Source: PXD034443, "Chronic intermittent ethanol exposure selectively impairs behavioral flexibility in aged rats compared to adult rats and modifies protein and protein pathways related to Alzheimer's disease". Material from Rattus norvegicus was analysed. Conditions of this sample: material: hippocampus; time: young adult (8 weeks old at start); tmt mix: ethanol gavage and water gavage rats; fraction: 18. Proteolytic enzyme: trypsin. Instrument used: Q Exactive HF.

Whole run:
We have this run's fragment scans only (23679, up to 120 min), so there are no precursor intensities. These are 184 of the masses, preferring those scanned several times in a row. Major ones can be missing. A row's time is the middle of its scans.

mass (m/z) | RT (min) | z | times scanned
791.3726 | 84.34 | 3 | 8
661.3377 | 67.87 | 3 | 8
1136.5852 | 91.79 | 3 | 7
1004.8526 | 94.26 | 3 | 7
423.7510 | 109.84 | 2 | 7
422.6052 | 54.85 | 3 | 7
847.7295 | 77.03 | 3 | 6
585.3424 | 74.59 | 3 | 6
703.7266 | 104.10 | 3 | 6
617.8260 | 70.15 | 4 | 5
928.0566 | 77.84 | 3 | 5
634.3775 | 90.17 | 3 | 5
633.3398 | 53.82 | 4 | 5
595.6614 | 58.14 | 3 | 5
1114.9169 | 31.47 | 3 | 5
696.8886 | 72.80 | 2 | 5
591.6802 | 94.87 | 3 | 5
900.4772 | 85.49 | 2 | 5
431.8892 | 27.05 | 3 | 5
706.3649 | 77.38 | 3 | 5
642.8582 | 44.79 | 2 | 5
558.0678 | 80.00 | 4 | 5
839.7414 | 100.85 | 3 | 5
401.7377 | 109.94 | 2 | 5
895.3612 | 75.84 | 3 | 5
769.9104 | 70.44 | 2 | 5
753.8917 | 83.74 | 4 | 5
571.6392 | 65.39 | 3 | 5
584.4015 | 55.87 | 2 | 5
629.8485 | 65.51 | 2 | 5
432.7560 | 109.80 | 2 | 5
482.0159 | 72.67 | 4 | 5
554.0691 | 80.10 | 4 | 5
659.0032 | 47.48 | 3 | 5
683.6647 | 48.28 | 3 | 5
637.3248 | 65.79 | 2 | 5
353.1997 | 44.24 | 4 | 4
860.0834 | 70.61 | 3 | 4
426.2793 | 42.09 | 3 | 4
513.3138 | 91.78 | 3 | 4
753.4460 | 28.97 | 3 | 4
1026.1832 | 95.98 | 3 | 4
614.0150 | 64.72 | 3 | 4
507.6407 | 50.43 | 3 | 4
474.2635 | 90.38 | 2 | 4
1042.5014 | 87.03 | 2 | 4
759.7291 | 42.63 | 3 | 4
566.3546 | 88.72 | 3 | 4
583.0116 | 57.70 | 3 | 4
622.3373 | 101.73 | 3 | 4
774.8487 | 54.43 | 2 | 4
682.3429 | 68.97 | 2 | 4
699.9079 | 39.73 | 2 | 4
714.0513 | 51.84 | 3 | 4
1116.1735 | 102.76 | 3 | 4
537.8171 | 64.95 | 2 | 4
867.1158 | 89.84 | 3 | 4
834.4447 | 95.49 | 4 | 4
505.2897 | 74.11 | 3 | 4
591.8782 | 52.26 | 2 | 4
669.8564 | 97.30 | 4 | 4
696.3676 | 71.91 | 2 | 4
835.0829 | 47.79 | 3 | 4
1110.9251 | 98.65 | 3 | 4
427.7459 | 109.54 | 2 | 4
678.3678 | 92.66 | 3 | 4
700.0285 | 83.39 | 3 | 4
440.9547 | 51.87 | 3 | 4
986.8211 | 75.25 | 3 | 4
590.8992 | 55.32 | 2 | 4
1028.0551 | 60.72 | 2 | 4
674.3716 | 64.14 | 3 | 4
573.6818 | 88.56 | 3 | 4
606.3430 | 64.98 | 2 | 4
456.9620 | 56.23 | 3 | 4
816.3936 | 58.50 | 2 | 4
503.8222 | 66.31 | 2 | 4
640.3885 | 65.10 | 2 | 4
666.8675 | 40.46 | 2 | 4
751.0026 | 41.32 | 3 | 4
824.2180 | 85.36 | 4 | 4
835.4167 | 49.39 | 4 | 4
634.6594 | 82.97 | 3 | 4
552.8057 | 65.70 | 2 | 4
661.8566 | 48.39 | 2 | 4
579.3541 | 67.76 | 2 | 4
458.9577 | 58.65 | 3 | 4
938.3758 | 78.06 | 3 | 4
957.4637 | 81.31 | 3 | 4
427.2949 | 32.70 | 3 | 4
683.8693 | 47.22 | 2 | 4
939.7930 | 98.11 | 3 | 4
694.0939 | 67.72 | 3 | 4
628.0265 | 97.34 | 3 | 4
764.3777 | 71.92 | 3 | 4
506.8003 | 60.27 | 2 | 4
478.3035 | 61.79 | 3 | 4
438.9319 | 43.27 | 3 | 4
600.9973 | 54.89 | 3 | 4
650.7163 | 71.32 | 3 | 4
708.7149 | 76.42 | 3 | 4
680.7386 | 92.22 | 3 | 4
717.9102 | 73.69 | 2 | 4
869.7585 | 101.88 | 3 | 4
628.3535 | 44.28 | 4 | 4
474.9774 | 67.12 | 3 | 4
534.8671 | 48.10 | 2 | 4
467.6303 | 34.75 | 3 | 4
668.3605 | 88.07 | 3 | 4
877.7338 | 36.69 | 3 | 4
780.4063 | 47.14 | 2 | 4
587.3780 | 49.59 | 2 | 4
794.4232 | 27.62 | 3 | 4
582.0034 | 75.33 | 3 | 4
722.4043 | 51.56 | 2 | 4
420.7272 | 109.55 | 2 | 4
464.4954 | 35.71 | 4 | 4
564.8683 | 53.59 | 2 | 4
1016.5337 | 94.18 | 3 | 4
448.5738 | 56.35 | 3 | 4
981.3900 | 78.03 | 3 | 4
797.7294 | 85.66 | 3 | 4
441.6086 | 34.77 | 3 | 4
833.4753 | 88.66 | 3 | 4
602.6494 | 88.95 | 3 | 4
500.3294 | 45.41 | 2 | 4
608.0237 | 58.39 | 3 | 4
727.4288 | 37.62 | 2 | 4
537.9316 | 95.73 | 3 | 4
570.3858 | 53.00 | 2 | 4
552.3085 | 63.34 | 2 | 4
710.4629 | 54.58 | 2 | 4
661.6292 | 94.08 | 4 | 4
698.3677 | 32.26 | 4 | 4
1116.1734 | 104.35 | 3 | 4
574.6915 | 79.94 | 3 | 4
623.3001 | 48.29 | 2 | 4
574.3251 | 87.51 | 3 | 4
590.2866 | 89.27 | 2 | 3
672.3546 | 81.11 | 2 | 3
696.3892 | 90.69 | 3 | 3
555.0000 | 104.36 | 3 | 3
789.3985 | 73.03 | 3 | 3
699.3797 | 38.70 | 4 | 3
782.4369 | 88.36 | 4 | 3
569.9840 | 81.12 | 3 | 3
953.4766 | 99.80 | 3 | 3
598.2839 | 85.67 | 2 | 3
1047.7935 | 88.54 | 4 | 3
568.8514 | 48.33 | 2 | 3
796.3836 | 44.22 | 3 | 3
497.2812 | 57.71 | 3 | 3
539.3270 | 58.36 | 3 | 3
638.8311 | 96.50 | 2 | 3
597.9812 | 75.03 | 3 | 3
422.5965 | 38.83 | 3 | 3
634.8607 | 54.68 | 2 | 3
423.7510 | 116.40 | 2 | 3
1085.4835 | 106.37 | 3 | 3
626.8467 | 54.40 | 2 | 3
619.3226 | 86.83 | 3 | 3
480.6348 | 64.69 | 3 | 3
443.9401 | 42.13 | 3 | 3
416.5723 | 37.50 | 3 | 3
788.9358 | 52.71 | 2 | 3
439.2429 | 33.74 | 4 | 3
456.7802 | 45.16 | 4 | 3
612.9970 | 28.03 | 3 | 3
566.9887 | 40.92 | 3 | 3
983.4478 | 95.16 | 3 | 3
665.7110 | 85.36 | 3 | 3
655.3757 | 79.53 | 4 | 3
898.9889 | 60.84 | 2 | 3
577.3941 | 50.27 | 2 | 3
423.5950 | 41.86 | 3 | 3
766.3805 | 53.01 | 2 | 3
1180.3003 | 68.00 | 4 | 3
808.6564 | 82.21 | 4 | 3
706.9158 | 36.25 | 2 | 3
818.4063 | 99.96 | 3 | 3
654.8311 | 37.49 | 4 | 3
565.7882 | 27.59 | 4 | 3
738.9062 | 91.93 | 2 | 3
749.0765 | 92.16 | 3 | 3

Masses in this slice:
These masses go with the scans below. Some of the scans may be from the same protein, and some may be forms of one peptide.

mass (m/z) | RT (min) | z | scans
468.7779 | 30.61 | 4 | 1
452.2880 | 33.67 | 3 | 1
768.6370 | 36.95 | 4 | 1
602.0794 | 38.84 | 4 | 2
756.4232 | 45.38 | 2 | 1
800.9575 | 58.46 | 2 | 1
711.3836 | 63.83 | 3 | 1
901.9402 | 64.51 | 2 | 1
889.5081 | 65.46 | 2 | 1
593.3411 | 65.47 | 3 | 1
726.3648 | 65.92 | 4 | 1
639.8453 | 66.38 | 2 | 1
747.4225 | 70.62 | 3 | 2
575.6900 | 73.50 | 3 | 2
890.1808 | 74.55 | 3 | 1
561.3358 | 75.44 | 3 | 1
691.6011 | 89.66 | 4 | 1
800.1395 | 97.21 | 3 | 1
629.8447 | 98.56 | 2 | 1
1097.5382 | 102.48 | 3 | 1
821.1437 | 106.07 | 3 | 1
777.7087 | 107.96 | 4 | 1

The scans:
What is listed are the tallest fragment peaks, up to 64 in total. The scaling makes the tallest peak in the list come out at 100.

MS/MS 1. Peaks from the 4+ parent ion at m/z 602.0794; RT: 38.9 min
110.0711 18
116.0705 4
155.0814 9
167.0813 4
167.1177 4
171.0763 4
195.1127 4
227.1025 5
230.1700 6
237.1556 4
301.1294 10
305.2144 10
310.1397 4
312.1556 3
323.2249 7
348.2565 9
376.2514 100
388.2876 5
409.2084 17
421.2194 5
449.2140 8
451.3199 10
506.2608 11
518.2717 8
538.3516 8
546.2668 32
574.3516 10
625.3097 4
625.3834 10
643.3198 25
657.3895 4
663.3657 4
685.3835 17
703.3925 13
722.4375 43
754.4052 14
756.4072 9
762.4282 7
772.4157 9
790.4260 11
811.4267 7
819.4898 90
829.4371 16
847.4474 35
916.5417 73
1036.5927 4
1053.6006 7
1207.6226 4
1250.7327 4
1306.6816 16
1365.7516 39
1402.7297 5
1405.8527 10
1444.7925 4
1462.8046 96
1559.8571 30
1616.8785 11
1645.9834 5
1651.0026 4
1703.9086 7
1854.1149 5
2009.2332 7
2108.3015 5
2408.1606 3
Sequence: [TMTpro]-APETSGPPPVDHPPPSSK[TMTpro]
Reliability: high
Not ruled out: nothing close
From: Steroid receptor RNA activator 1 (Sra1, Q6QGW5)
Fragment assignments:
* 451.3199 = y1
* 538.3516 = y2
* 625.3834 = y3
* 722.4375 = y4
* 819.4898 = y5
* 916.5417 = y6
* 1053.6006 = y7
* 376.2514 = b1
* 703.3925 = b4
* 790.4260 = b5
* 847.4474 = b6
* 685.3835 = b4-H2O
* 772.4157 = b5-H2O
* 829.4371 = b6-H2O
* 348.2565 = a1
* 574.3516 = a3
* 762.4282 = a5
* 155.0814 = internal GP
* 167.1177 = internal PP-CO
* 195.1127 = internal PP
* 227.1025 = internal PE
* 312.1556 = internal PVD
* 409.2084 = internal PPVD
* 449.2140 = internal PVDH
* 506.2608 = internal PPPVD
* 546.2668 = internal PPVDH
* 643.3198 = internal PPPVDH
* 110.0711 = imm H
* 305.2144 = intact tag

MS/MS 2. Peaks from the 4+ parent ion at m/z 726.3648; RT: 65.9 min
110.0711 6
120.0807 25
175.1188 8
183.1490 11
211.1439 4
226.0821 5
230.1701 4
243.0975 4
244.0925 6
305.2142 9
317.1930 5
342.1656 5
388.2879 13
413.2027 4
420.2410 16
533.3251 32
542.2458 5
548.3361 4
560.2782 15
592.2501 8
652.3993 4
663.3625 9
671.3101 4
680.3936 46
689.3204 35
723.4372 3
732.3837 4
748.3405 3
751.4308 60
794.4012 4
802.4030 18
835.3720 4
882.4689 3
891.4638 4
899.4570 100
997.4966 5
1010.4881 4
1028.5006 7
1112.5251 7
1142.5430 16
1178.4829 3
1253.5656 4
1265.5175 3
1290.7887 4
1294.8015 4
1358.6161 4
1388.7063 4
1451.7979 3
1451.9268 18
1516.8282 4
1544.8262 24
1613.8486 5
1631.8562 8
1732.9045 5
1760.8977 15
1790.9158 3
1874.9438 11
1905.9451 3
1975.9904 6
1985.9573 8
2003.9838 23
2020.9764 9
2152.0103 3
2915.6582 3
Sequence: [TMTpro]-DIFAMDDK[TMTpro]SENEPIENEAAR
Reliability: high
Not ruled out: nothing close
From: Succinate--CoA ligase [GDP-forming] subunit beta, mitochondrial (Suclg2, A0A8I6AHY6)
Fragment assignments:
* 175.1188 = y1
* 317.1930 = y3
* 560.2782 = y5
* 689.3204 = y6
* 802.4030 = y7
* 899.4570 = y8
* 1028.5006 = y9
* 1142.5430 = y10
* 1358.6161 = y12
* 1790.9158 = y13
* 1905.9451 = y14
* 2020.9764 = y15
* 2152.0103 = y16
* 420.2410 = b1
* 533.3251 = b2
* 680.3936 = b3
* 751.4308 = b4
* 882.4689 = b5
* 997.4966 = b6
* 1112.5251 = b7
* 1544.8262 = b8
* 1631.8562 = b9
* 1760.8977 = b10
* 1874.9438 = b11
* 2003.9838 = b12
* 671.3101 = y6-H2O
* 1010.4881 = y9-H2O
* 1253.5656 = y11-H2O
* 1613.8486 = b9-H2O
* 652.3993 = a3
* 723.4372 = a4
* 1516.8282 = a8
* 1732.9045 = a10
* 1975.9904 = a12
* 183.1490 = internal PI-CO
* 211.1439 = internal PI
* 226.0821 = internal EN-H2O
* 244.0925 = internal EN
* 548.3361 = internal DK[TMTpro]
* 663.3625 = internal DDK[TMTpro]
* 794.4012 = internal MDDK[TMTpro]
* 120.0807 = imm F
* 305.2142 = intact tag

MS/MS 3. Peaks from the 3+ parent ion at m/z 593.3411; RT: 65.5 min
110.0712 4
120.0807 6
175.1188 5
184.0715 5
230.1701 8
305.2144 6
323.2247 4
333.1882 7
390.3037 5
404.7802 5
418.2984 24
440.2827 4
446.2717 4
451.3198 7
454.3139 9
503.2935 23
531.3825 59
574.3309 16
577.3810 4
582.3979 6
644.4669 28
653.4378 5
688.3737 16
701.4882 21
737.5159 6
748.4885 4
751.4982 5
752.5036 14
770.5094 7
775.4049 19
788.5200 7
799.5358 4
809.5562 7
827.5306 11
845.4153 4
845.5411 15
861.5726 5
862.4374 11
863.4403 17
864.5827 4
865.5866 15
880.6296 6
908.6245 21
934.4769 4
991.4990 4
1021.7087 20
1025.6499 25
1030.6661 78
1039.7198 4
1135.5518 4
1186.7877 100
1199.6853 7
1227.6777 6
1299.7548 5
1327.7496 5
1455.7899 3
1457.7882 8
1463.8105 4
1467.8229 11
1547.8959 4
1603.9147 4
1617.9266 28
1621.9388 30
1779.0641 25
Sequence: [TMTpro]-ILLGSGASSNAGLTGR
Reliability: high
Not ruled out: nothing close
From: Tripartite motif-containing protein 46 (Trim46, A0A0G2JXN2)
Fragment assignments:
* 175.1188 = y1
* 333.1882 = y3
* 446.2717 = y4
* 503.2935 = y5
* 574.3309 = y6
* 688.3737 = y7
* 775.4049 = y8
* 862.4374 = y9
* 418.2984 = b1
* 531.3825 = b2
* 644.4669 = b3
* 701.4882 = b4
* 788.5200 = b5
* 845.5411 = b6
* 845.4153 = y9-NH3
* 770.5094 = b5-H2O
* 827.5306 = b6-H2O
* 390.3037 = a1
* 305.2144 = intact tag

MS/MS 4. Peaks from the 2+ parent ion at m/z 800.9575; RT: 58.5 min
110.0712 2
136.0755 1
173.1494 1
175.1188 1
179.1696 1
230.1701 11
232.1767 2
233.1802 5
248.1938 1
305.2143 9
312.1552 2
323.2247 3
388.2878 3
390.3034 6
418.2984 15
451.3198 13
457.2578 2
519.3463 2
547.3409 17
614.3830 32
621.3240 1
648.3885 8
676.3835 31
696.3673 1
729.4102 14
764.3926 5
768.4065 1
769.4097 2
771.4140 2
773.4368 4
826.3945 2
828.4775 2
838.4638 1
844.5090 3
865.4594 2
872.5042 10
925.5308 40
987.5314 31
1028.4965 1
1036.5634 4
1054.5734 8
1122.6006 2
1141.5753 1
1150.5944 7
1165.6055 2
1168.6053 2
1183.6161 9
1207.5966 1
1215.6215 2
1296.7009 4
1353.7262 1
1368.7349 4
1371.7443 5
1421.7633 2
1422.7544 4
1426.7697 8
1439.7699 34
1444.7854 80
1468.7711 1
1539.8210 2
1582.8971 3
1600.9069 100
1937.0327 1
Sequence: [TMTpro]-LEEPVDYK[TMTpro]
Reliability: high
Not ruled out: nothing close
From: Sodium-dependent neutral amino acid transporter SLC6A17 (Slc6a17, P31662)
Fragment assignments:
* 451.3198 = y1
* 614.3830 = y2
* 729.4102 = y3
* 828.4775 = y4
* 925.5308 = y5
* 1054.5734 = y6
* 1183.6161 = y7
* 418.2984 = b1
* 547.3409 = b2
* 676.3835 = b3
* 773.4368 = b4
* 872.5042 = b5
* 987.5314 = b6
* 1150.5944 = b7
* 1036.5634 = y6-H2O
* 1165.6055 = y7-H2O
* 390.3034 = a1
* 519.3463 = a2
* 648.3885 = a3
* 844.5090 = a5
* 1122.6006 = a7
* 1600.9069 = p
* 312.1552 = internal PVD
* 136.0755 = imm Y
* 305.2143 = intact tag

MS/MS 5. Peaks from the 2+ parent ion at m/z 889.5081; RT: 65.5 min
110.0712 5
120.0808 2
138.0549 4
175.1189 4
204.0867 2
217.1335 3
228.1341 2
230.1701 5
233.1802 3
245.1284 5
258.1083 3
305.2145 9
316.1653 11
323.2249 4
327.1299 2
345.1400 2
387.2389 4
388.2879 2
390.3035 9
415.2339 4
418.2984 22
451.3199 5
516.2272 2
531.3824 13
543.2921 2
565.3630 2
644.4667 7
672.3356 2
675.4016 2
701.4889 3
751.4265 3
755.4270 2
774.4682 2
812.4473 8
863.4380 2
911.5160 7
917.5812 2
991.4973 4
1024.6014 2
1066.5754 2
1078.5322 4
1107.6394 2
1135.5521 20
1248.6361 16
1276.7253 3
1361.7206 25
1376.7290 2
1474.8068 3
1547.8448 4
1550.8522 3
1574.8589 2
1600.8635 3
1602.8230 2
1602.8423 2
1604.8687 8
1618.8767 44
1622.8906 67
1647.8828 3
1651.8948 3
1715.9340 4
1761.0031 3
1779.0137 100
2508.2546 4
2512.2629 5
The same neutral mass as scan 3, at another charge and at about the same time. The peaks in common include that scan's b1, b2, b3, b4 and y1.
Sequence: [TMTpro]-ILLGSGASSNAGLTGR
Reliability: fairly high
Not ruled out: nothing close
From: Tripartite motif-containing protein 46 (Trim46, A0A0G2JXN2)
Fragment assignments:
* 175.1189 = y1
* 418.2984 = b1
* 531.3824 = b2
* 644.4667 = b3
* 701.4889 = b4
* 316.1653 = y3-NH3
* 390.3035 = a1
* 305.2145 = intact tag

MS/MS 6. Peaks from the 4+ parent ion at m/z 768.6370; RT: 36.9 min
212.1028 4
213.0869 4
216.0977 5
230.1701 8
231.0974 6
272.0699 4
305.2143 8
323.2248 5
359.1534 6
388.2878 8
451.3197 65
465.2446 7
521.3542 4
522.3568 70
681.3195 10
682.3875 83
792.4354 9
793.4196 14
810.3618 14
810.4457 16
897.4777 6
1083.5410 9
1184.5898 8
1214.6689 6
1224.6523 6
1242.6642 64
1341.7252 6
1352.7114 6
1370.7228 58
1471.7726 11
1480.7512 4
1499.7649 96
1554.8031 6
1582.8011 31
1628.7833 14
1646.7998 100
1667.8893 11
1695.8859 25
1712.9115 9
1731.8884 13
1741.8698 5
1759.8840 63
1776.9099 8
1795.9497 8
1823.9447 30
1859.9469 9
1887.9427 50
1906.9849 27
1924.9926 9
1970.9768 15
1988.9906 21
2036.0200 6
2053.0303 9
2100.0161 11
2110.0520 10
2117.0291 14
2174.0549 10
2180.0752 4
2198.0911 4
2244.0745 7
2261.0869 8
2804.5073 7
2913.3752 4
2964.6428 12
Sequence: [TMTpro]-C[Carbamidomethyl]SEEK[TMTpro]QEM[Oxidation]LQTEGSQC[Carbamidomethyl]AK[TMTpro]
Reliability: high
Not ruled out: nothing close
From: V-type proton ATPase subunit H (Atp6v1h, A0A8I5ZWI2)
Fragment assignments:
* 451.3197 = y1
* 522.3568 = y2
* 682.3875 = y3
* 810.4457 = y4
* 897.4777 = y5
* 1083.5410 = y7
* 1184.5898 = y8
* 465.2446 = b1
* 681.3195 = b3
* 810.3618 = b4
* 1242.6642 = b5
* 1370.7228 = b6
* 1499.7649 = b7
* 1646.7998 = b8
* 1759.8840 = b9
* 1887.9427 = b10
* 1988.9906 = b11
* 792.4354 = y4-H2O
* 793.4196 = y4-NH3
* 1224.6523 = b5-H2O
* 1352.7114 = b6-H2O
* 1582.8011 = b8-CH4SO
* 1628.7833 = b8-H2O
* 1695.8859 = b9-CH4SO
* 1741.8698 = b9-H2O
* 1823.9447 = b10-CH4SO
* 1924.9926 = b11-CH4SO
* 1970.9768 = b11-H2O
* 2100.0161 = b12-H2O
* 2198.0911 = b14-CH4SO
* 2244.0745 = b14-H2O
* 1214.6689 = a5
* 1471.7726 = a7
* 1731.8884 = a9
* 1859.9469 = a10
* 213.0869 = internal TE-H2O
* 216.0977 = internal SQ
* 231.0974 = internal TE
* 359.1534 = internal QTE
* 305.2143 = intact tag

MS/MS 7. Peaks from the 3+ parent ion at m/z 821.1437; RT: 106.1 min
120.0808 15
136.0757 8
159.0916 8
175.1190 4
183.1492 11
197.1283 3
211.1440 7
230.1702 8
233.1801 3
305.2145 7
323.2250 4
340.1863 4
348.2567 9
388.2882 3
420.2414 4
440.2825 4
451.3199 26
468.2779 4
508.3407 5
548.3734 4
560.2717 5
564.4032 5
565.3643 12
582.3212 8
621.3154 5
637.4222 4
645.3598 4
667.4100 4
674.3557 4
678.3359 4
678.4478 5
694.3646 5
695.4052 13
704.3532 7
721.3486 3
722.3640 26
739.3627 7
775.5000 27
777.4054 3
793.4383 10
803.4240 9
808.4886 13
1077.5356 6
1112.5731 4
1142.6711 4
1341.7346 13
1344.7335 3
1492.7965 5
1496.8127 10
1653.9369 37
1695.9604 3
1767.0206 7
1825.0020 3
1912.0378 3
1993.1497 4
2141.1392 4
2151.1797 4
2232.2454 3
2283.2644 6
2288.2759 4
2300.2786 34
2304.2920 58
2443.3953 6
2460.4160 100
Sequence: [TMTpro]-YNIIPVLSDILQESVK[TMTpro] plus a sodium ion in place of a proton (+21.982 Da), site not determined
Reliability: fairly high
Not ruled out: nothing close
From: V-type proton ATPase subunit H (Atp6v1h, A0A8I5ZWI2)
Fragment assignments:
* 451.3199 = y1
* 637.4222 = y3
* 1344.7335 = y9
* 1653.9369 = y12
* 1767.0206 = y13
* 468.2779 = b1
* 582.3212 = b2
* 695.4052 = b3
* 808.4886 = b4
* 1341.7346 = b9
* 1695.9604 = b12
* 1825.0020 = b13
* 1912.0378 = b14
* 440.2825 = a1
* 667.4100 = a3
* 136.0757 = imm Y
* 305.2145 = intact tag

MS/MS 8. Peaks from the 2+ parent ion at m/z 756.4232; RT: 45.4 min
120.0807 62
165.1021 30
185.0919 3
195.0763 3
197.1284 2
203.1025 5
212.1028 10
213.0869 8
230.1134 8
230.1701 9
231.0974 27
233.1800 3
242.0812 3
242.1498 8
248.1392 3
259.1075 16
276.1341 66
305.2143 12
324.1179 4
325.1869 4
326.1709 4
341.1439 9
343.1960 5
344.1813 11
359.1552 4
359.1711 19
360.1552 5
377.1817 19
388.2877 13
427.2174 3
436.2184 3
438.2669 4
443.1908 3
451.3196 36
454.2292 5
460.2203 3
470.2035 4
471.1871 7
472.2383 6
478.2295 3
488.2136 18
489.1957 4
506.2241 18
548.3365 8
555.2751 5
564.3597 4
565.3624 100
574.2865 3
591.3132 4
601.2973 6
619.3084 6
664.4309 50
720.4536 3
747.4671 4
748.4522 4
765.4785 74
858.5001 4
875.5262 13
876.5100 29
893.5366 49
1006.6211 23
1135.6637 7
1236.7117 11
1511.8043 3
Sequence: FQTEIQTVNK[TMTpro]
Reliability: high
Not ruled out: nothing close
From: Aspartate--tRNA ligase, cytoplasmic (Dars1, P15178)
Fragment assignments:
* 451.3196 = y1
* 565.3624 = y2
* 664.4309 = y3
* 765.4785 = y4
* 893.5366 = y5
* 1006.6211 = y6
* 1135.6637 = y7
* 1236.7117 = y8
* 276.1341 = b2
* 377.1817 = b3
* 506.2241 = b4
* 619.3084 = b5
* 548.3365 = y2-NH3
* 747.4671 = y4-H2O
* 748.4522 = y4-NH3
* 875.5262 = y5-H2O
* 876.5100 = y5-NH3
* 438.2669 = y5-H2O^2
* 259.1075 = b2-NH3
* 359.1711 = b3-H2O
* 360.1552 = b3-NH3
* 488.2136 = b4-H2O
* 489.1957 = b4-NH3
* 601.2973 = b5-H2O
* 248.1392 = a2
* 478.2295 = a4
* 591.3132 = a5
* 203.1025 = internal TE-CO
* 212.1028 = internal QT-H2O
* 213.0869 = internal TE-H2O
* 230.1134 = internal QT
* 231.0974 = internal TE
* 242.1498 = internal IQ
* 325.1869 = internal IQT-H2O
* 326.1709 = internal TEI-H2O
* 341.1439 = internal QTE-H2O
* 343.1960 = internal IQT
* 344.1813 = internal TEI
* 359.1552 = internal QTE
* 472.2383 = internal QTEI
* 120.0807 = imm F
* 305.2143 = intact tag

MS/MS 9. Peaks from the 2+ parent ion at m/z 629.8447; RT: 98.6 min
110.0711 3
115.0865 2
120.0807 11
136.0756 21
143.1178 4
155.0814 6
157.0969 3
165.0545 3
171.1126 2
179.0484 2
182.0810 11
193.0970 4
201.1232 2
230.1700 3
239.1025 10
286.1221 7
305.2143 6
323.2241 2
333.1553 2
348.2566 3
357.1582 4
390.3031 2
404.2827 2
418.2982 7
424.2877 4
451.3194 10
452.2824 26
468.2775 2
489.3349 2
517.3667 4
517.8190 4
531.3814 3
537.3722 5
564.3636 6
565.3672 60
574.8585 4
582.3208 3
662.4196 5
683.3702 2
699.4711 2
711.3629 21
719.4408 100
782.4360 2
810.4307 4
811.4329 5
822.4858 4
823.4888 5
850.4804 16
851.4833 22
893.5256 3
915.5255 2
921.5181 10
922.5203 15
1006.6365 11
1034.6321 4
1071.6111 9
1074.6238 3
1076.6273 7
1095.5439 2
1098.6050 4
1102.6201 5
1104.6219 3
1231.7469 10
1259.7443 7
Sequence: [TMTpro]-FLPGMAVGY
Reliability: high
Not ruled out: nothing close
From: Spermidine synthase (Srm, M0RCX8)
Fragment assignments:
* 182.0810 = y1
* 239.1025 = y2
* 452.2824 = b1
* 565.3672 = b2
* 662.4196 = b3
* 719.4408 = b4
* 850.4804 = b5
* 921.5181 = b6
* 424.2877 = a1
* 537.3722 = a2
* 822.4858 = a5
* 893.5256 = a6
* 143.1178 = internal AV-CO
* 155.0814 = internal PG
* 157.0969 = internal VG
* 171.1126 = internal AV
* 286.1221 = internal PGM
* 357.1582 = internal PGMA
* 120.0807 = imm F
* 136.0756 = imm Y
* 305.2143 = intact tag

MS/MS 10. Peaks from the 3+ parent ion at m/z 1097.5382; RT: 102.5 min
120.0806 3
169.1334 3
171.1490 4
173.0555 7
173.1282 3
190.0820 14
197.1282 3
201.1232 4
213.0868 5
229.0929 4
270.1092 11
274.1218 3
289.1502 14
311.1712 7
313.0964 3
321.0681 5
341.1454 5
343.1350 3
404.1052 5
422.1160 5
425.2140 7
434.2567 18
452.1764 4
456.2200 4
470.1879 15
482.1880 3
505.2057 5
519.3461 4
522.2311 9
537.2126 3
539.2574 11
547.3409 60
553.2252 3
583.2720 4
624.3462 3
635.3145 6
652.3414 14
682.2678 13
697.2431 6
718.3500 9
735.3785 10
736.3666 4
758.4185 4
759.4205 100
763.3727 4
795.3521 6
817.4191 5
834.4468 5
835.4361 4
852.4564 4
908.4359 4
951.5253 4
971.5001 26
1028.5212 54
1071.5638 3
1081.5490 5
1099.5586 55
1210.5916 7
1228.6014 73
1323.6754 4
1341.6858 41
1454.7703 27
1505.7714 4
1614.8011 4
Sequence: [TMTpro]-EIPDPDGAELLC[Carbamidomethyl]C[Carbamidomethyl]TFQPVNNNLTVVGN
Reliability: fairly high
Not ruled out: nothing close
From: WD repeat domain 13 (Wdr13, G3V6Q3)
Fragment assignments:
* 190.0820 = y2
* 289.1502 = y3
* 434.2567 = b1
* 547.3409 = b2
* 759.4205 = b4
* 971.5001 = b6
* 1028.5212 = b7
* 1099.5586 = b8
* 1228.6014 = b9
* 1341.6858 = b10
* 1454.7703 = b11
* 1614.8011 = b12
* 173.0555 = y2-NH3
* 1081.5490 = b8-H2O
* 1210.5916 = b9-H2O
* 1323.6754 = b10-H2O
* 519.3461 = a2
* 1071.5638 = a8
* 169.1334 = internal PV-CO
* 173.1282 = internal TV-CO
* 197.1282 = internal PV
* 201.1232 = internal TV
* 213.0868 = internal PD
* 229.0929 = internal NN
* 270.1092 = internal PDG
* 274.1218 = internal LC[Carbamidomethyl]
* 311.1712 = internal PVN
* 321.0681 = internal C[Carbamidomethyl]C[Carbamidomethyl]
* 341.1454 = internal PDGA
* 343.1350 = internal NNN
* 404.1052 = internal C[Carbamidomethyl]C[Carbamidomethyl]T-H2O
* 422.1160 = internal C[Carbamidomethyl]C[Carbamidomethyl]T
* 425.2140 = internal PVNN
* 456.2200 = internal NNNL
* 470.1879 = internal PDGAE
* 482.1880 = internal PDPDG
* 537.2126 = internal C[Carbamidomethyl]TFQ
* 539.2574 = internal PVNNN
* 553.2252 = internal PDPDGA
* 583.2720 = internal PDGAEL
* 652.3414 = internal PVNNNL
* 120.0806 = imm F

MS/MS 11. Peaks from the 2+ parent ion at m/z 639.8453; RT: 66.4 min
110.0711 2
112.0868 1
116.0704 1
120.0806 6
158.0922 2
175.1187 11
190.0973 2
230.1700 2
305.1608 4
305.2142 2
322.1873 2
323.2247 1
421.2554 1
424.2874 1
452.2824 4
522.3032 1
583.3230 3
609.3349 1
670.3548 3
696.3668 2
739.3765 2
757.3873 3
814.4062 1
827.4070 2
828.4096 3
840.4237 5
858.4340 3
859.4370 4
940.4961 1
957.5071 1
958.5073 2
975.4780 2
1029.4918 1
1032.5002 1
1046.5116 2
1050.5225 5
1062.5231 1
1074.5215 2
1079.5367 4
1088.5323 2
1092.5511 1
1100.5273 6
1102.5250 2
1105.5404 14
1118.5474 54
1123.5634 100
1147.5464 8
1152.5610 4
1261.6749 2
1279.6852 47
Sequence: [TMTpro]-FMSSTVFR
Reliability: high
Not ruled out: nothing close
From: Phosphatidylinositol 4-phosphate 5-kinase type-1 gamma (Pip5k1c, Q5I6B8)
Fragment assignments:
* 175.1187 = y1
* 322.1873 = y2
* 421.2554 = y3
* 522.3032 = y4
* 609.3349 = y5
* 696.3668 = y6
* 827.4070 = y7
* 452.2824 = b1
* 583.3230 = b2
* 670.3548 = b3
* 757.3873 = b4
* 858.4340 = b5
* 957.5071 = b6
* 158.0922 = y1-NH3
* 305.1608 = y2-NH3
* 739.3765 = b4-H2O
* 840.4237 = b5-H2O
* 424.2874 = a1
* 112.0868 = imm R-NH3
* 120.0806 = imm F
* 305.2142 = intact tag
* 859.4370 = b5 iso1

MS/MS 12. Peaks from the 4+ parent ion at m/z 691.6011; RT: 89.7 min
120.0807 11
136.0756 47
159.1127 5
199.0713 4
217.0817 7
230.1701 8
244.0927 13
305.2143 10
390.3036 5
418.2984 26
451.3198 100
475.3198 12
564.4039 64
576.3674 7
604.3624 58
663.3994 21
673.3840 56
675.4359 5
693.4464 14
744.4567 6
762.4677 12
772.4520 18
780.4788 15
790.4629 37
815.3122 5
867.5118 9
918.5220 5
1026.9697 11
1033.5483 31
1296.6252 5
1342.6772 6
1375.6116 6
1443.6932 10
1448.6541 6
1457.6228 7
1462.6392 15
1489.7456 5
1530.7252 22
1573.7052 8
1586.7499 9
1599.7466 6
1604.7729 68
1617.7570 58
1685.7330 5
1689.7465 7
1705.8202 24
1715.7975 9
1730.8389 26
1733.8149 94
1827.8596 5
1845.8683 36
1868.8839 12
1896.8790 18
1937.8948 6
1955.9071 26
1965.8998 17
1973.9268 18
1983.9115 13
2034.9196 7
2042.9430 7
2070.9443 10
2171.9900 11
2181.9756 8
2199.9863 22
Sequence: [TMTpro]-LGESVQDLSSFDEYSSELK[TMTpro] plus a sodium ion in place of a proton (+21.982 Da), site not determined
Reliability: fairly high
Not ruled out: nothing close
From: V-type proton ATPase subunit H (Atp6v1h, A0A8I5ZWI2)
Fragment assignments:
* 451.3198 = y1
* 564.4039 = y2
* 693.4464 = y3
* 780.4788 = y4
* 867.5118 = y5
* 1296.6252 = y8
* 1443.6932 = y9
* 1530.7252 = y10
* 1617.7570 = y11
* 1730.8389 = y12
* 1845.8683 = y13
* 1973.9268 = y14
* 418.2984 = b1
* 475.3198 = b2
* 604.3624 = b3
* 790.4629 = b5
* 918.5220 = b6
* 1033.5483 = b7
* 1604.7729 = b12
* 1733.8149 = b13
* 1896.8790 = b14
* 1983.9115 = b15
* 2070.9443 = b16
* 2199.9863 = b17
* 675.4359 = y3-H2O
* 762.4677 = y4-H2O
* 1599.7466 = y11-H2O
* 1827.8596 = y13-H2O
* 1955.9071 = y14-H2O
* 673.3840 = b4-H2O
* 772.4520 = b5-H2O
* 1586.7499 = b12-H2O
* 1715.7975 = b13-H2O
* 1965.8998 = b15-H2O
* 2181.9756 = b17-H2O
* 390.3036 = a1
* 576.3674 = a3
* 1705.8202 = a13
* 1868.8839 = a14
* 2042.9430 = a16
* 2171.9900 = a17
* 199.0713 = internal ES-H2O
* 217.0817 = internal ES
* 244.0927 = internal QD
* 120.0807 = imm F
* 136.0756 = imm Y
* 305.2143 = intact tag

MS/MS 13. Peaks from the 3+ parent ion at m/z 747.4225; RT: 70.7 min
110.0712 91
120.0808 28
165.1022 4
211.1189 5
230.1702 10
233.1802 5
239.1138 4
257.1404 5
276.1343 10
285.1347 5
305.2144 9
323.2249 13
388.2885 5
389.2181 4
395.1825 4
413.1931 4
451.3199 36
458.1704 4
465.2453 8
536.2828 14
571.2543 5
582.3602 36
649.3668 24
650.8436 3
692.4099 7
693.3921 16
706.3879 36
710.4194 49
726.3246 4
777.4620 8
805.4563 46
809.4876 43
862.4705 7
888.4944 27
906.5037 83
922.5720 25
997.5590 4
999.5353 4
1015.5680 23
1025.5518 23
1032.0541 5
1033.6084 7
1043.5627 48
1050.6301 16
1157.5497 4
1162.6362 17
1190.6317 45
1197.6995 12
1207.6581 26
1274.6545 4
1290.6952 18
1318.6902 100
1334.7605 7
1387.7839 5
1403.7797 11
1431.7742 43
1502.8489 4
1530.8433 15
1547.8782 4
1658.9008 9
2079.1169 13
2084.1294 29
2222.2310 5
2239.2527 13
Sequence: [TMTpro]-C[Carbamidomethyl]AIGVTHFQLVQMK[TMTpro]
Reliability: high
Not ruled out: nothing close
From: Golgi apparatus protein 1 (Glg1, Q62638)
Fragment assignments:
* 451.3199 = y1
* 582.3602 = y2
* 710.4194 = y3
* 809.4876 = y4
* 922.5720 = y5
* 1050.6301 = y6
* 1197.6995 = y7
* 1334.7605 = y8
* 465.2453 = b1
* 536.2828 = b2
* 649.3668 = b3
* 706.3879 = b4
* 805.4563 = b5
* 906.5037 = b6
* 1043.5627 = b7
* 1190.6317 = b8
* 1318.6902 = b9
* 1431.7742 = b10
* 1530.8433 = b11
* 1658.9008 = b12
* 692.4099 = y3-H2O
* 693.3921 = y3-NH3
* 1033.6084 = y6-NH3
* 1025.5518 = b7-H2O
* 650.8436 = b9-H2O^2
* 777.4620 = a5
* 1015.5680 = a7
* 1162.6362 = a8
* 1290.6952 = a9
* 1403.7797 = a10
* 1502.8489 = a11
* 211.1189 = internal TH-CO
* 239.1138 = internal TH
* 257.1404 = internal HF-CO
* 276.1343 = internal FQ
* 285.1347 = internal HF
* 389.2181 = internal FQL
* 413.1931 = internal HFQ
* 110.0712 = imm H
* 120.0808 = imm F
* 305.2144 = intact tag

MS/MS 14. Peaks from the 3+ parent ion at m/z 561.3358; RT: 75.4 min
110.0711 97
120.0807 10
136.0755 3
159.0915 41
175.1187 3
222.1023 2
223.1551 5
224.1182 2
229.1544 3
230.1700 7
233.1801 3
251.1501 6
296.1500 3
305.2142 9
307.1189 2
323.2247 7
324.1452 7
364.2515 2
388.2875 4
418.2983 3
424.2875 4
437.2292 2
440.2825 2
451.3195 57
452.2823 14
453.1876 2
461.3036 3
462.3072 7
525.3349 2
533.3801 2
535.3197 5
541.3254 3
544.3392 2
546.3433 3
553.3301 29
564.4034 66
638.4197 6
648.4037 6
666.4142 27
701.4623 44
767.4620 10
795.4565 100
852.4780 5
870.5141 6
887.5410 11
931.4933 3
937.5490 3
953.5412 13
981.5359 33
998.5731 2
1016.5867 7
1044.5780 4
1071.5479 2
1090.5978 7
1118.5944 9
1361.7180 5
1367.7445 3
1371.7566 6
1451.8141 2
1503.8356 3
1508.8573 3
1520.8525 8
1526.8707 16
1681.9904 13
Sequence: [TMTpro]-FTIEWHLK[TMTpro]
Reliability: high
Not ruled out: nothing close
From: Uncharacterized protein RGD1307907_predicted (Tmem87b, A6HQ39)
Fragment assignments:
* 451.3195 = y1
* 564.4034 = y2
* 701.4623 = y3
* 887.5410 = y4
* 1016.5867 = y5
* 452.2823 = b1
* 553.3301 = b2
* 666.4142 = b3
* 795.4565 = b4
* 981.5359 = b5
* 1118.5944 = b6
* 870.5141 = y4-NH3
* 998.5731 = y5-H2O
* 535.3197 = b2-H2O
* 648.4037 = b3-H2O
* 424.2875 = a1
* 525.3349 = a2
* 638.4197 = a3
* 767.4620 = a4
* 953.5412 = a5
* 1090.5978 = a6
* 1681.9904 = p
* 223.1551 = internal HL-CO
* 251.1501 = internal HL
* 296.1500 = internal WH-CO
* 324.1452 = internal WH
* 437.2292 = internal WHL
* 453.1876 = internal EWH
* 110.0711 = imm H
* 120.0807 = imm F
* 159.0915 = imm W
* 305.2142 = intact tag

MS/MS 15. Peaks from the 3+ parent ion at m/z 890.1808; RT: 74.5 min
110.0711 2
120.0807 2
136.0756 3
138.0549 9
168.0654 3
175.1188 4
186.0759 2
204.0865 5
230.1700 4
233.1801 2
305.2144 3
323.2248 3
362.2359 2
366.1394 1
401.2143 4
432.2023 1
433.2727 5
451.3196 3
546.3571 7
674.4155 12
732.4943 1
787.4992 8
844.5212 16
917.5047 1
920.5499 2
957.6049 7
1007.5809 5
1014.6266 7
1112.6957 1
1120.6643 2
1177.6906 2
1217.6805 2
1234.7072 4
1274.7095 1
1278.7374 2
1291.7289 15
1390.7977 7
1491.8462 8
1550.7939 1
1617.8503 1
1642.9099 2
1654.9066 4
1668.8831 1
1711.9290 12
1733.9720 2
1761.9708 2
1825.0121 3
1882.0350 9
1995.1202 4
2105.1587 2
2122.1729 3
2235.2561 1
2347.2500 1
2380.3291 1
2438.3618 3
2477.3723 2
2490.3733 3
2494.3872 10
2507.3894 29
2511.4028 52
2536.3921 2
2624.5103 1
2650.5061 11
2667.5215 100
Sequence: [TMTpro]-GAIQLGIGYTVGNLSSK[TMTpro]PER
Reliability: high
Not ruled out: nothing close
From: Phosphatidylinositol 4-phosphate 5-kinase type-1 gamma (Pip5k1c, Q5I6B8)
Fragment assignments:
* 175.1188 = y1
* 401.2143 = y3
* 920.5499 = y5
* 1007.5809 = y6
* 1120.6643 = y7
* 1234.7072 = y8
* 1291.7289 = y9
* 1390.7977 = y10
* 1491.8462 = y11
* 1654.9066 = y12
* 1711.9290 = y13
* 1825.0121 = y14
* 1882.0350 = y15
* 1995.1202 = y16
* 362.2359 = b1
* 433.2727 = b2
* 546.3571 = b3
* 674.4155 = b4
* 787.4992 = b5
* 844.5212 = b6
* 957.6049 = b7
* 1014.6266 = b8
* 1177.6906 = b9
* 1278.7374 = b10
* 1217.6805 = y8-NH3
* 1274.7095 = y9-NH3
* 2105.1587 = y17-H2O
* 2477.3723 = b19-NH3
* 136.0756 = imm Y
* 305.2144 = intact tag

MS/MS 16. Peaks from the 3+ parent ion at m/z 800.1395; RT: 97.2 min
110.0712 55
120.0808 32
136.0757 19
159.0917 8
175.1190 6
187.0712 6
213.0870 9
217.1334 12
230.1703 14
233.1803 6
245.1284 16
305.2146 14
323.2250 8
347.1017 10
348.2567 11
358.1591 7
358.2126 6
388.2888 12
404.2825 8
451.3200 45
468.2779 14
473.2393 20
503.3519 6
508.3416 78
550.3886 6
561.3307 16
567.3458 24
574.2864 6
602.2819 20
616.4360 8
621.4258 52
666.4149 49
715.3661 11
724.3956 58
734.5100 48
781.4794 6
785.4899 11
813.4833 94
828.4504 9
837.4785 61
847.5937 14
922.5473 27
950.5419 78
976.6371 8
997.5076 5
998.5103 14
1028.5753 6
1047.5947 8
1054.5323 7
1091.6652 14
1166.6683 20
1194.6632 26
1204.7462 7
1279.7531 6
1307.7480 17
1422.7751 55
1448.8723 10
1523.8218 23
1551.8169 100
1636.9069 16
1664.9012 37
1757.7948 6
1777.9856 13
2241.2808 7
Sequence: [TMTpro]-YVVFHPFLDEILIGK[TMTpro]
Reliability: high
Not ruled out: nothing close
From: DNA-directed RNA polymerase subunit (Polr3h, A0A8I6AAU2)
Fragment assignments:
* 451.3200 = y1
* 508.3416 = y2
* 621.4258 = y3
* 734.5100 = y4
* 847.5937 = y5
* 976.6371 = y6
* 1091.6652 = y7
* 1204.7462 = y8
* 1448.8723 = y10
* 468.2779 = b1
* 567.3458 = b2
* 666.4149 = b3
* 813.4833 = b4
* 950.5419 = b5
* 1047.5947 = b6
* 1194.6632 = b7
* 1307.7480 = b8
* 1422.7751 = b9
* 1551.8169 = b10
* 1664.9012 = b11
* 1777.9856 = b12
* 785.4899 = a4
* 922.5473 = a5
* 1166.6683 = a7
* 1279.7531 = a8
* 1523.8218 = a10
* 1636.9069 = a11
* 217.1334 = internal PF-CO
* 245.1284 = internal PF
* 358.1591 = internal LDE
* 358.2126 = internal PFL
* 473.2393 = internal PFLD
* 602.2819 = internal PFLDE
* 715.3661 = internal PFLDEI
* 110.0712 = imm H
* 120.0808 = imm F
* 136.0757 = imm Y
* 305.2146 = intact tag

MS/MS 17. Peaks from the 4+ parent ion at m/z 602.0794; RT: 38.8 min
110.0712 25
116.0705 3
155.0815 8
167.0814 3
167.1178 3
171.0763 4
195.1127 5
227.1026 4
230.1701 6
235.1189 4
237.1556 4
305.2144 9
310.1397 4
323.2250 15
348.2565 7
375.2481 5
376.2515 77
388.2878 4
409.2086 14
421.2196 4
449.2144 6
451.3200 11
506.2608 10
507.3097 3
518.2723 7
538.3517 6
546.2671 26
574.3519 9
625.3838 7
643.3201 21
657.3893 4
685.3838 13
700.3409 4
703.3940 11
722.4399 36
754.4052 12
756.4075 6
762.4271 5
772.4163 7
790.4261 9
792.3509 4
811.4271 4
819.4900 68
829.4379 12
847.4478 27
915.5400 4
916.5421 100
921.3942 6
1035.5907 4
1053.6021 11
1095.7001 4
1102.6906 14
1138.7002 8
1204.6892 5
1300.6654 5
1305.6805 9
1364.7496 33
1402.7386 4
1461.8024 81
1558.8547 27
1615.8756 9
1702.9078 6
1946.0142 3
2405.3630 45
Same precursor as scan 1 and at about the same time. The peaks in common include scan 1's b6, y1, y2, y3, y4, y5, y6 and y7.
Sequence: [TMTpro]-APETSGPPPVDHPPPSSK[TMTpro]
Reliability: high
Not ruled out: nothing close
From: Steroid receptor RNA activator 1 (Sra1, Q6QGW5)
Fragment assignments:
* 451.3200 = y1
* 538.3517 = y2
* 625.3838 = y3
* 722.4399 = y4
* 819.4900 = y5
* 916.5421 = y6
* 1053.6021 = y7
* 1364.7496 = y10
* 1461.8024 = y11
* 1558.8547 = y12
* 1615.8756 = y13
* 1702.9078 = y14
* 376.2515 = b1
* 703.3940 = b4
* 790.4261 = b5
* 847.4478 = b6
* 1035.5907 = y7-H2O
* 685.3838 = b4-H2O
* 772.4163 = b5-H2O
* 829.4379 = b6-H2O
* 348.2565 = a1
* 574.3519 = a3
* 762.4271 = a5
* 155.0815 = internal GP
* 167.1178 = internal PP-CO
* 195.1127 = internal PP
* 227.1026 = internal PE
* 235.1189 = internal HP
* 409.2086 = internal PPVD
* 449.2144 = internal PVDH
* 506.2608 = internal PPPVD
* 546.2671 = internal PPVDH
* 643.3201 = internal PPPVDH
* 110.0712 = imm H
* 305.2144 = intact tag

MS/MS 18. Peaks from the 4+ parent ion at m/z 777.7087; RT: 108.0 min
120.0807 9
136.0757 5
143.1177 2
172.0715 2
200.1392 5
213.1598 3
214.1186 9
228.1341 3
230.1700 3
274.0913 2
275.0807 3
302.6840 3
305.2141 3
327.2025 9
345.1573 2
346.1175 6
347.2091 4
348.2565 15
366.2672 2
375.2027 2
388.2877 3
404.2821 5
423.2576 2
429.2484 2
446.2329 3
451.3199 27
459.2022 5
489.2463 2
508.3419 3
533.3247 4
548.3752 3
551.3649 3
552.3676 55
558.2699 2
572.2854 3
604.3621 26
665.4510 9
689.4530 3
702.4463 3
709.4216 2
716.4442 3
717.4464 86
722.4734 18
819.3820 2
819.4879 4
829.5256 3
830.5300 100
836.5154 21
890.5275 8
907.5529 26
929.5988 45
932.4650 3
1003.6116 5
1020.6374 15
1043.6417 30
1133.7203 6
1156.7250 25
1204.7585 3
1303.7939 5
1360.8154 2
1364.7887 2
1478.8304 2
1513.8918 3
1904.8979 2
Sequence: [TMTpro]-VEAILVNIFGGIVNC[Carbamidomethyl]AIIANGITK[TMTpro]
Reliability: high
Not ruled out: nothing close
From: Succinate--CoA ligase [GDP-forming] subunit beta, mitochondrial (Suclg2, A0A8I6AHY6)
Fragment assignments:
* 451.3199 = y1
* 552.3676 = y2
* 665.4510 = y3
* 722.4734 = y4
* 836.5154 = y5
* 907.5529 = y6
* 1020.6374 = y7
* 1133.7203 = y8
* 1204.7585 = y9
* 1364.7887 = y10
* 1478.8304 = y11
* 404.2821 = b1
* 533.3247 = b2
* 604.3621 = b3
* 717.4464 = b4
* 830.5300 = b5
* 929.5988 = b6
* 1043.6417 = b7
* 1156.7250 = b8
* 1303.7939 = b9
* 1360.8154 = b10
* 819.4879 = y5-NH3
* 890.5275 = y6-NH3
* 1003.6116 = y7-NH3
* 1513.8918 = b12-NH3
* 689.4530 = a4
* 172.0715 = internal NG
* 200.1392 = internal NI-CO
* 213.1598 = internal LV
* 214.1186 = internal VN
* 228.1341 = internal NI
* 275.0807 = internal NC[Carbamidomethyl]
* 327.2025 = internal LVN
* 345.1573 = internal C[Carbamidomethyl]AI
* 346.1175 = internal NC[Carbamidomethyl]A
* 375.2027 = internal NIF
* 459.2022 = internal NC[Carbamidomethyl]AI
* 120.0807 = imm F
* 305.2141 = intact tag

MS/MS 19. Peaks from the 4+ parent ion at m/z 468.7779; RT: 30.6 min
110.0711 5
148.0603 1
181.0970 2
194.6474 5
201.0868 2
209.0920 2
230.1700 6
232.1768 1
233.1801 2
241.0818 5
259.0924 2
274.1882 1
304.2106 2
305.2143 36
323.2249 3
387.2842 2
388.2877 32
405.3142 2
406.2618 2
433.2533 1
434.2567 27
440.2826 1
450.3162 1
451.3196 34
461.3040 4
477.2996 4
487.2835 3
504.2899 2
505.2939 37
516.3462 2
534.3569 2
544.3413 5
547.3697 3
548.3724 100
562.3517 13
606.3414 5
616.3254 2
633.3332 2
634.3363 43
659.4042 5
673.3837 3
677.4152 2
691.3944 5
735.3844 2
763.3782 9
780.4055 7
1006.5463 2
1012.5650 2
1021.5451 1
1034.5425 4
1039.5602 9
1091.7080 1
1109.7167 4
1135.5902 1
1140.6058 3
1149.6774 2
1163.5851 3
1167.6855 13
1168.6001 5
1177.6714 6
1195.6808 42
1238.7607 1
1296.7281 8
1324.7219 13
Sequence: [TMTpro]-EAEEK[TMTpro]EPK[TMTpro]
Reliability: high
Not ruled out: nothing close
From: Golgi apparatus protein 1 (Glg1, Q62638)
Fragment assignments:
* 451.3196 = y1
* 548.3724 = y2
* 677.4152 = y3
* 1109.7167 = y4
* 1238.7607 = y5
* 434.2567 = b1
* 505.2939 = b2
* 634.3363 = b3
* 763.3782 = b4
* 1195.6808 = b5
* 1324.7219 = b6
* 659.4042 = y3-H2O
* 1091.7080 = y4-H2O
* 487.2835 = b2-H2O
* 616.3254 = b3-H2O
* 1177.6714 = b5-H2O
* 406.2618 = a1
* 477.2996 = a2
* 606.3414 = a3
* 735.3844 = a4
* 1167.6855 = a5
* 1296.7281 = a6
* 201.0868 = internal AE
* 241.0818 = internal EE-H2O
* 259.0924 = internal EE
* 534.3569 = internal EK[TMTpro]-CO
* 544.3413 = internal EK[TMTpro]-H2O
* 562.3517 = internal EK[TMTpro]
* 673.3837 = internal EEK[TMTpro]-H2O
* 691.3944 = internal EEK[TMTpro]
* 305.2143 = intact tag

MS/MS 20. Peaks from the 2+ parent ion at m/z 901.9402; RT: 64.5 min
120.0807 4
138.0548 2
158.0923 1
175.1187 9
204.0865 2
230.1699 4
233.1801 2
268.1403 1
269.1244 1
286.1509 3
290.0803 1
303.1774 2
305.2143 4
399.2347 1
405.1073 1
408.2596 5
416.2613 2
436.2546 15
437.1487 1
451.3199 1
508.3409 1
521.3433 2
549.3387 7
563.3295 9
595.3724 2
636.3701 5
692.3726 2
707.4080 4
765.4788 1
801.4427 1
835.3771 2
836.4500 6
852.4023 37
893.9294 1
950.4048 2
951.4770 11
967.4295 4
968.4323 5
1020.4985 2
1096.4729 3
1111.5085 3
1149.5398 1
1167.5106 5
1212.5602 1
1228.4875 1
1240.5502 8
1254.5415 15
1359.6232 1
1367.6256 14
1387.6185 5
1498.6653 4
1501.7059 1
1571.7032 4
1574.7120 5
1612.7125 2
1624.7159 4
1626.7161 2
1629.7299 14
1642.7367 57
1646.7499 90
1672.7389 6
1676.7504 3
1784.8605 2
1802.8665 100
Sequence: [TMTpro]-MISAEDC[Carbamidomethyl]EFIQR
Reliability: high
Not ruled out: nothing close
From: V-type proton ATPase subunit H (Atp6v1h, A0A8I5ZWI2)
Fragment assignments:
* 175.1187 = y1
* 303.1774 = y2
* 416.2613 = y3
* 563.3295 = y4
* 692.3726 = y5
* 852.4023 = y6
* 967.4295 = y7
* 1096.4729 = y8
* 1167.5106 = y9
* 1254.5415 = y10
* 1367.6256 = y11
* 436.2546 = b1
* 549.3387 = b2
* 636.3701 = b3
* 707.4080 = b4
* 836.4500 = b5
* 951.4770 = b6
* 1111.5085 = b7
* 1240.5502 = b8
* 1387.6185 = b9
* 158.0923 = y1-NH3
* 286.1509 = y2-NH3
* 399.2347 = y3-NH3
* 835.3771 = y6-NH3
* 950.4048 = y7-NH3
* 408.2596 = a1
* 521.3433 = a2
* 1212.5602 = a8
* 1359.6232 = a9
* 1802.8665 = p
* 405.1073 = internal EDC[Carbamidomethyl]
* 437.1487 = internal C[Carbamidomethyl]EF
* 120.0807 = imm F
* 305.2143 = intact tag
* 968.4323 = y7 iso1

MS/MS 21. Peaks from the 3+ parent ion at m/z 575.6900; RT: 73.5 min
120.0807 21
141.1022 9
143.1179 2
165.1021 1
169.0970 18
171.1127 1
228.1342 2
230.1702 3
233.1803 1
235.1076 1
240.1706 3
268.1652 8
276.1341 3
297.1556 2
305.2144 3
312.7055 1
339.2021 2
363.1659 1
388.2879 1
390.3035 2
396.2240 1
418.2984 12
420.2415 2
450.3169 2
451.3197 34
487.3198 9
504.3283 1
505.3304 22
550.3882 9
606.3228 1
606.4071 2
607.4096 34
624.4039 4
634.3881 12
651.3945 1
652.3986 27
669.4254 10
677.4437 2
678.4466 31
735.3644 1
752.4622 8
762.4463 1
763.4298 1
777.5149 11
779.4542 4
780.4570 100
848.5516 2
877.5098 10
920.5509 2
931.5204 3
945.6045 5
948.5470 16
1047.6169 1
Sequence: [TMTpro]-ISFQPAVAGVK[TMTpro]
Reliability: high
Not ruled out: nothing close
From: Integral membrane protein 2C (Itm2c, Q5PQL7)
Fragment assignments:
* 451.3197 = y1
* 550.3882 = y2
* 607.4096 = y3
* 678.4466 = y4
* 777.5149 = y5
* 848.5516 = y6
* 945.6045 = y7
* 418.2984 = b1
* 505.3304 = b2
* 652.3986 = b3
* 780.4570 = b4
* 877.5098 = b5
* 948.5470 = b6
* 1047.6169 = b7
* 487.3198 = b2-H2O
* 634.3881 = b3-H2O
* 762.4463 = b4-H2O
* 763.4298 = b4-NH3
* 931.5204 = b6-NH3
* 390.3035 = a1
* 624.4039 = a3
* 752.4622 = a4
* 920.5509 = a6
* 141.1022 = internal PA-CO
* 143.1179 = internal AV-CO
* 169.0970 = internal PA
* 171.1127 = internal AV
* 228.1342 = internal VAG
* 235.1076 = internal SF
* 268.1652 = internal PAV
* 276.1341 = internal FQ
* 297.1556 = internal QPA
* 339.2021 = internal PAVA
* 363.1659 = internal SFQ
* 396.2240 = internal QPAV
* 120.0807 = imm F
* 305.2144 = intact tag

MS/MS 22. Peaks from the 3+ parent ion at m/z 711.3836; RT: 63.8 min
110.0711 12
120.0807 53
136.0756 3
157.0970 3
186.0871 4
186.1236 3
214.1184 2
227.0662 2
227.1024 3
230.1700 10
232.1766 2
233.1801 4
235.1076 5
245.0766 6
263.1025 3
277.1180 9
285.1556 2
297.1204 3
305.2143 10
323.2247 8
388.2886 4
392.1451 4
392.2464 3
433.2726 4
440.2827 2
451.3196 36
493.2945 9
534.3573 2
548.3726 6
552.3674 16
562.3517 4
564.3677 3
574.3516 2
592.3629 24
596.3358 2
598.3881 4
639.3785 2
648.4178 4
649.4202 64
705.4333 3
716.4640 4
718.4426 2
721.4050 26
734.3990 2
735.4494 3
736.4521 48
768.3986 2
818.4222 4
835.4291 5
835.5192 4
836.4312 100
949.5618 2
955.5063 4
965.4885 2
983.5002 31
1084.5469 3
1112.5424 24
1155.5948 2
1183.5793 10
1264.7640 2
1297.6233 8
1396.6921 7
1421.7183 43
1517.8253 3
Sequence: [TMTpro]-STVEDFEANVSPTK[TMTpro]
Reliability: high
Not ruled out: nothing close
From: Family with sequence similarity 171, member B (Fam171b, D3ZTG3)
Fragment assignments:
* 451.3196 = y1
* 552.3674 = y2
* 649.4202 = y3
* 736.4521 = y4
* 835.5192 = y5
* 949.5618 = y6
* 392.2464 = b1
* 493.2945 = b2
* 592.3629 = b3
* 721.4050 = b4
* 836.4312 = b5
* 983.5002 = b6
* 1112.5424 = b7
* 1183.5793 = b8
* 1297.6233 = b9
* 1396.6921 = b10
* 534.3573 = y2-H2O
* 718.4426 = y4-H2O
* 574.3516 = b3-H2O
* 818.4222 = b5-H2O
* 965.4885 = b6-H2O
* 564.3677 = a3
* 955.5063 = a6
* 1084.5469 = a7
* 186.0871 = internal AN
* 186.1236 = internal NV-CO
* 214.1184 = internal NV
* 227.0662 = internal ED-H2O
* 235.1076 = internal DF-CO
* 245.0766 = internal ED
* 263.1025 = internal DF
* 277.1180 = internal FE
* 285.1556 = internal ANV
* 392.1451 = internal EDF
* 120.0807 = imm F
* 305.2143 = intact tag

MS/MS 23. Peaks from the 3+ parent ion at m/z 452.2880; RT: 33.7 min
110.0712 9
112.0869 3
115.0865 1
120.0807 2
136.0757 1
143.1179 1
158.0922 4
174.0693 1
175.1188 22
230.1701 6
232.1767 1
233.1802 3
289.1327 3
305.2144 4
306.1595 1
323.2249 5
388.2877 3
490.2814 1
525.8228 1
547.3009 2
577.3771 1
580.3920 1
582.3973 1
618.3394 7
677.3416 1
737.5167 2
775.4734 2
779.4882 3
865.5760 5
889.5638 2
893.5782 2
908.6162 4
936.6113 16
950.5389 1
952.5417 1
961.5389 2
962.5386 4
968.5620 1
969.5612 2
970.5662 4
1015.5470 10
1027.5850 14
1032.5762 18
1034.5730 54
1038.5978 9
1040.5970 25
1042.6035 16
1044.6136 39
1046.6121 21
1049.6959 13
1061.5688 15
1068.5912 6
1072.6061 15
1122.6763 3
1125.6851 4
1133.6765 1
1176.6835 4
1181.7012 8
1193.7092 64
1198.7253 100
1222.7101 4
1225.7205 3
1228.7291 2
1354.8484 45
Sequence: [TMTpro]-K[TMTpro]AGALMR
Reliability: fairly high
Not ruled out: nothing close
From: Shiftless antiviral inhibitor of ribosomal frameshifting protein homolog (Shfl, Q5RJN4)
Fragment assignments:
* 175.1188 = y1
* 306.1595 = y2
* 490.2814 = y4
* 547.3009 = y5
* 618.3394 = y6
* 737.5167 = b1
* 865.5760 = b3
* 936.6113 = b4
* 1049.6959 = b5
* 158.0922 = y1-NH3
* 289.1327 = y2-NH3
* 908.6162 = a4
* 1354.8484 = p
* 112.0869 = imm R-NH3
* 305.2144 = intact tag

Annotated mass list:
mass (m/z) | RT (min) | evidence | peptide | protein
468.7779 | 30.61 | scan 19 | [TMTpro]-EAEEK[TMTpro]EPK[TMTpro] | Glg1
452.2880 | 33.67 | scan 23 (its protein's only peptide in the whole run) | [TMTpro]-K[TMTpro]AGALMR | Shfl (rests on one peptide)
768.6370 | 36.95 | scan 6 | [TMTpro]-C[Carbamidomethyl]SEEK[TMTpro]QEM[Oxidation]LQTEGSQC[Carbamidomethyl]AK[TMTpro] | Atp6v1h
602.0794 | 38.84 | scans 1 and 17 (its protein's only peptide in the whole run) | [TMTpro]-APETSGPPPVDHPPPSSK[TMTpro] | Sra1 (rests on one peptide)
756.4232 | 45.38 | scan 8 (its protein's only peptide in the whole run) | FQTEIQTVNK[TMTpro] | Dars1 (rests on one peptide)
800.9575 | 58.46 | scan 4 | [TMTpro]-LEEPVDYK[TMTpro] | Slc6a17
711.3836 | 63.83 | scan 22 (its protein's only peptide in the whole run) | [TMTpro]-STVEDFEANVSPTK[TMTpro] | Fam171b (rests on one peptide)
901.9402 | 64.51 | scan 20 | [TMTpro]-MISAEDC[Carbamidomethyl]EFIQR | Atp6v1h
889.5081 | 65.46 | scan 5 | [TMTpro]-ILLGSGASSNAGLTGR | Trim46
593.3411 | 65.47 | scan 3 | [TMTpro]-ILLGSGASSNAGLTGR | Trim46
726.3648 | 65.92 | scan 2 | [TMTpro]-DIFAMDDK[TMTpro]SENEPIENEAAR | Suclg2
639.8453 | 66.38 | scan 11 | [TMTpro]-FMSSTVFR | Pip5k1c
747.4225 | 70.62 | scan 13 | [TMTpro]-C[Carbamidomethyl]AIGVTHFQLVQMK[TMTpro] | Glg1
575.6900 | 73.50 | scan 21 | [TMTpro]-ISFQPAVAGVK[TMTpro] | Itm2c
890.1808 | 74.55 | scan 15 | [TMTpro]-GAIQLGIGYTVGNLSSK[TMTpro]PER | Pip5k1c
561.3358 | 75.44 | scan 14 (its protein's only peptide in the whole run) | [TMTpro]-FTIEWHLK[TMTpro] | Tmem87b (rests on one peptide)
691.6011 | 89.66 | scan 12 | [TMTpro]-LGESVQDLSSFDEYSSELK[TMTpro] with a sodium ion in place of a proton (+21.982 Da); the site is not settled | Atp6v1h
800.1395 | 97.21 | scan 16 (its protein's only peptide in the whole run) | [TMTpro]-YVVFHPFLDEILIGK[TMTpro] | Polr3h (rests on one peptide)
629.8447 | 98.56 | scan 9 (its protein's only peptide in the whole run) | [TMTpro]-FLPGMAVGY | Srm (rests on one peptide)
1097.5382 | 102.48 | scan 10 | [TMTpro]-EIPDPDGAELLC[Carbamidomethyl]C[Carbamidomethyl]TFQPVNNNLTVVGN | Wdr13
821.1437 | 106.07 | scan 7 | [TMTpro]-YNIIPVLSDILQESVK[TMTpro] with a sodium ion in place of a proton (+21.982 Da) (unlocalised) | Atp6v1h
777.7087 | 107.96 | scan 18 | [TMTpro]-VEAILVNIFGGIVNC[Carbamidomethyl]AIIANGITK[TMTpro] | Suclg2

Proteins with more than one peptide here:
- Scans 2 and 18: 2 peptides of Succinate--CoA ligase [GDP-forming] subunit beta, mitochondrial (Suclg2, A0A8I6AHY6). These scans cover residues 282-301 and 365-388 of its 442 residues.
- Scans 6, 7, 12 and 20: 4 peptides of V-type proton ATPase subunit H (Atp6v1h, A0A8I5ZWI2). These scans cover residues 41-52, 58-75, 263-278 and 342-360 of its 491 residues.
- Scans 11 and 15: 2 peptides of Phosphatidylinositol 4-phosphate 5-kinase type-1 gamma (Pip5k1c, Q5I6B8). These scans cover residues 81-100 and 438-445 of its 688 residues.
- Scans 13 and 19: 2 peptides of Golgi apparatus protein 1 (Glg1, Q62638). These scans cover residues 269-276 and 726-739 of its 1171 residues.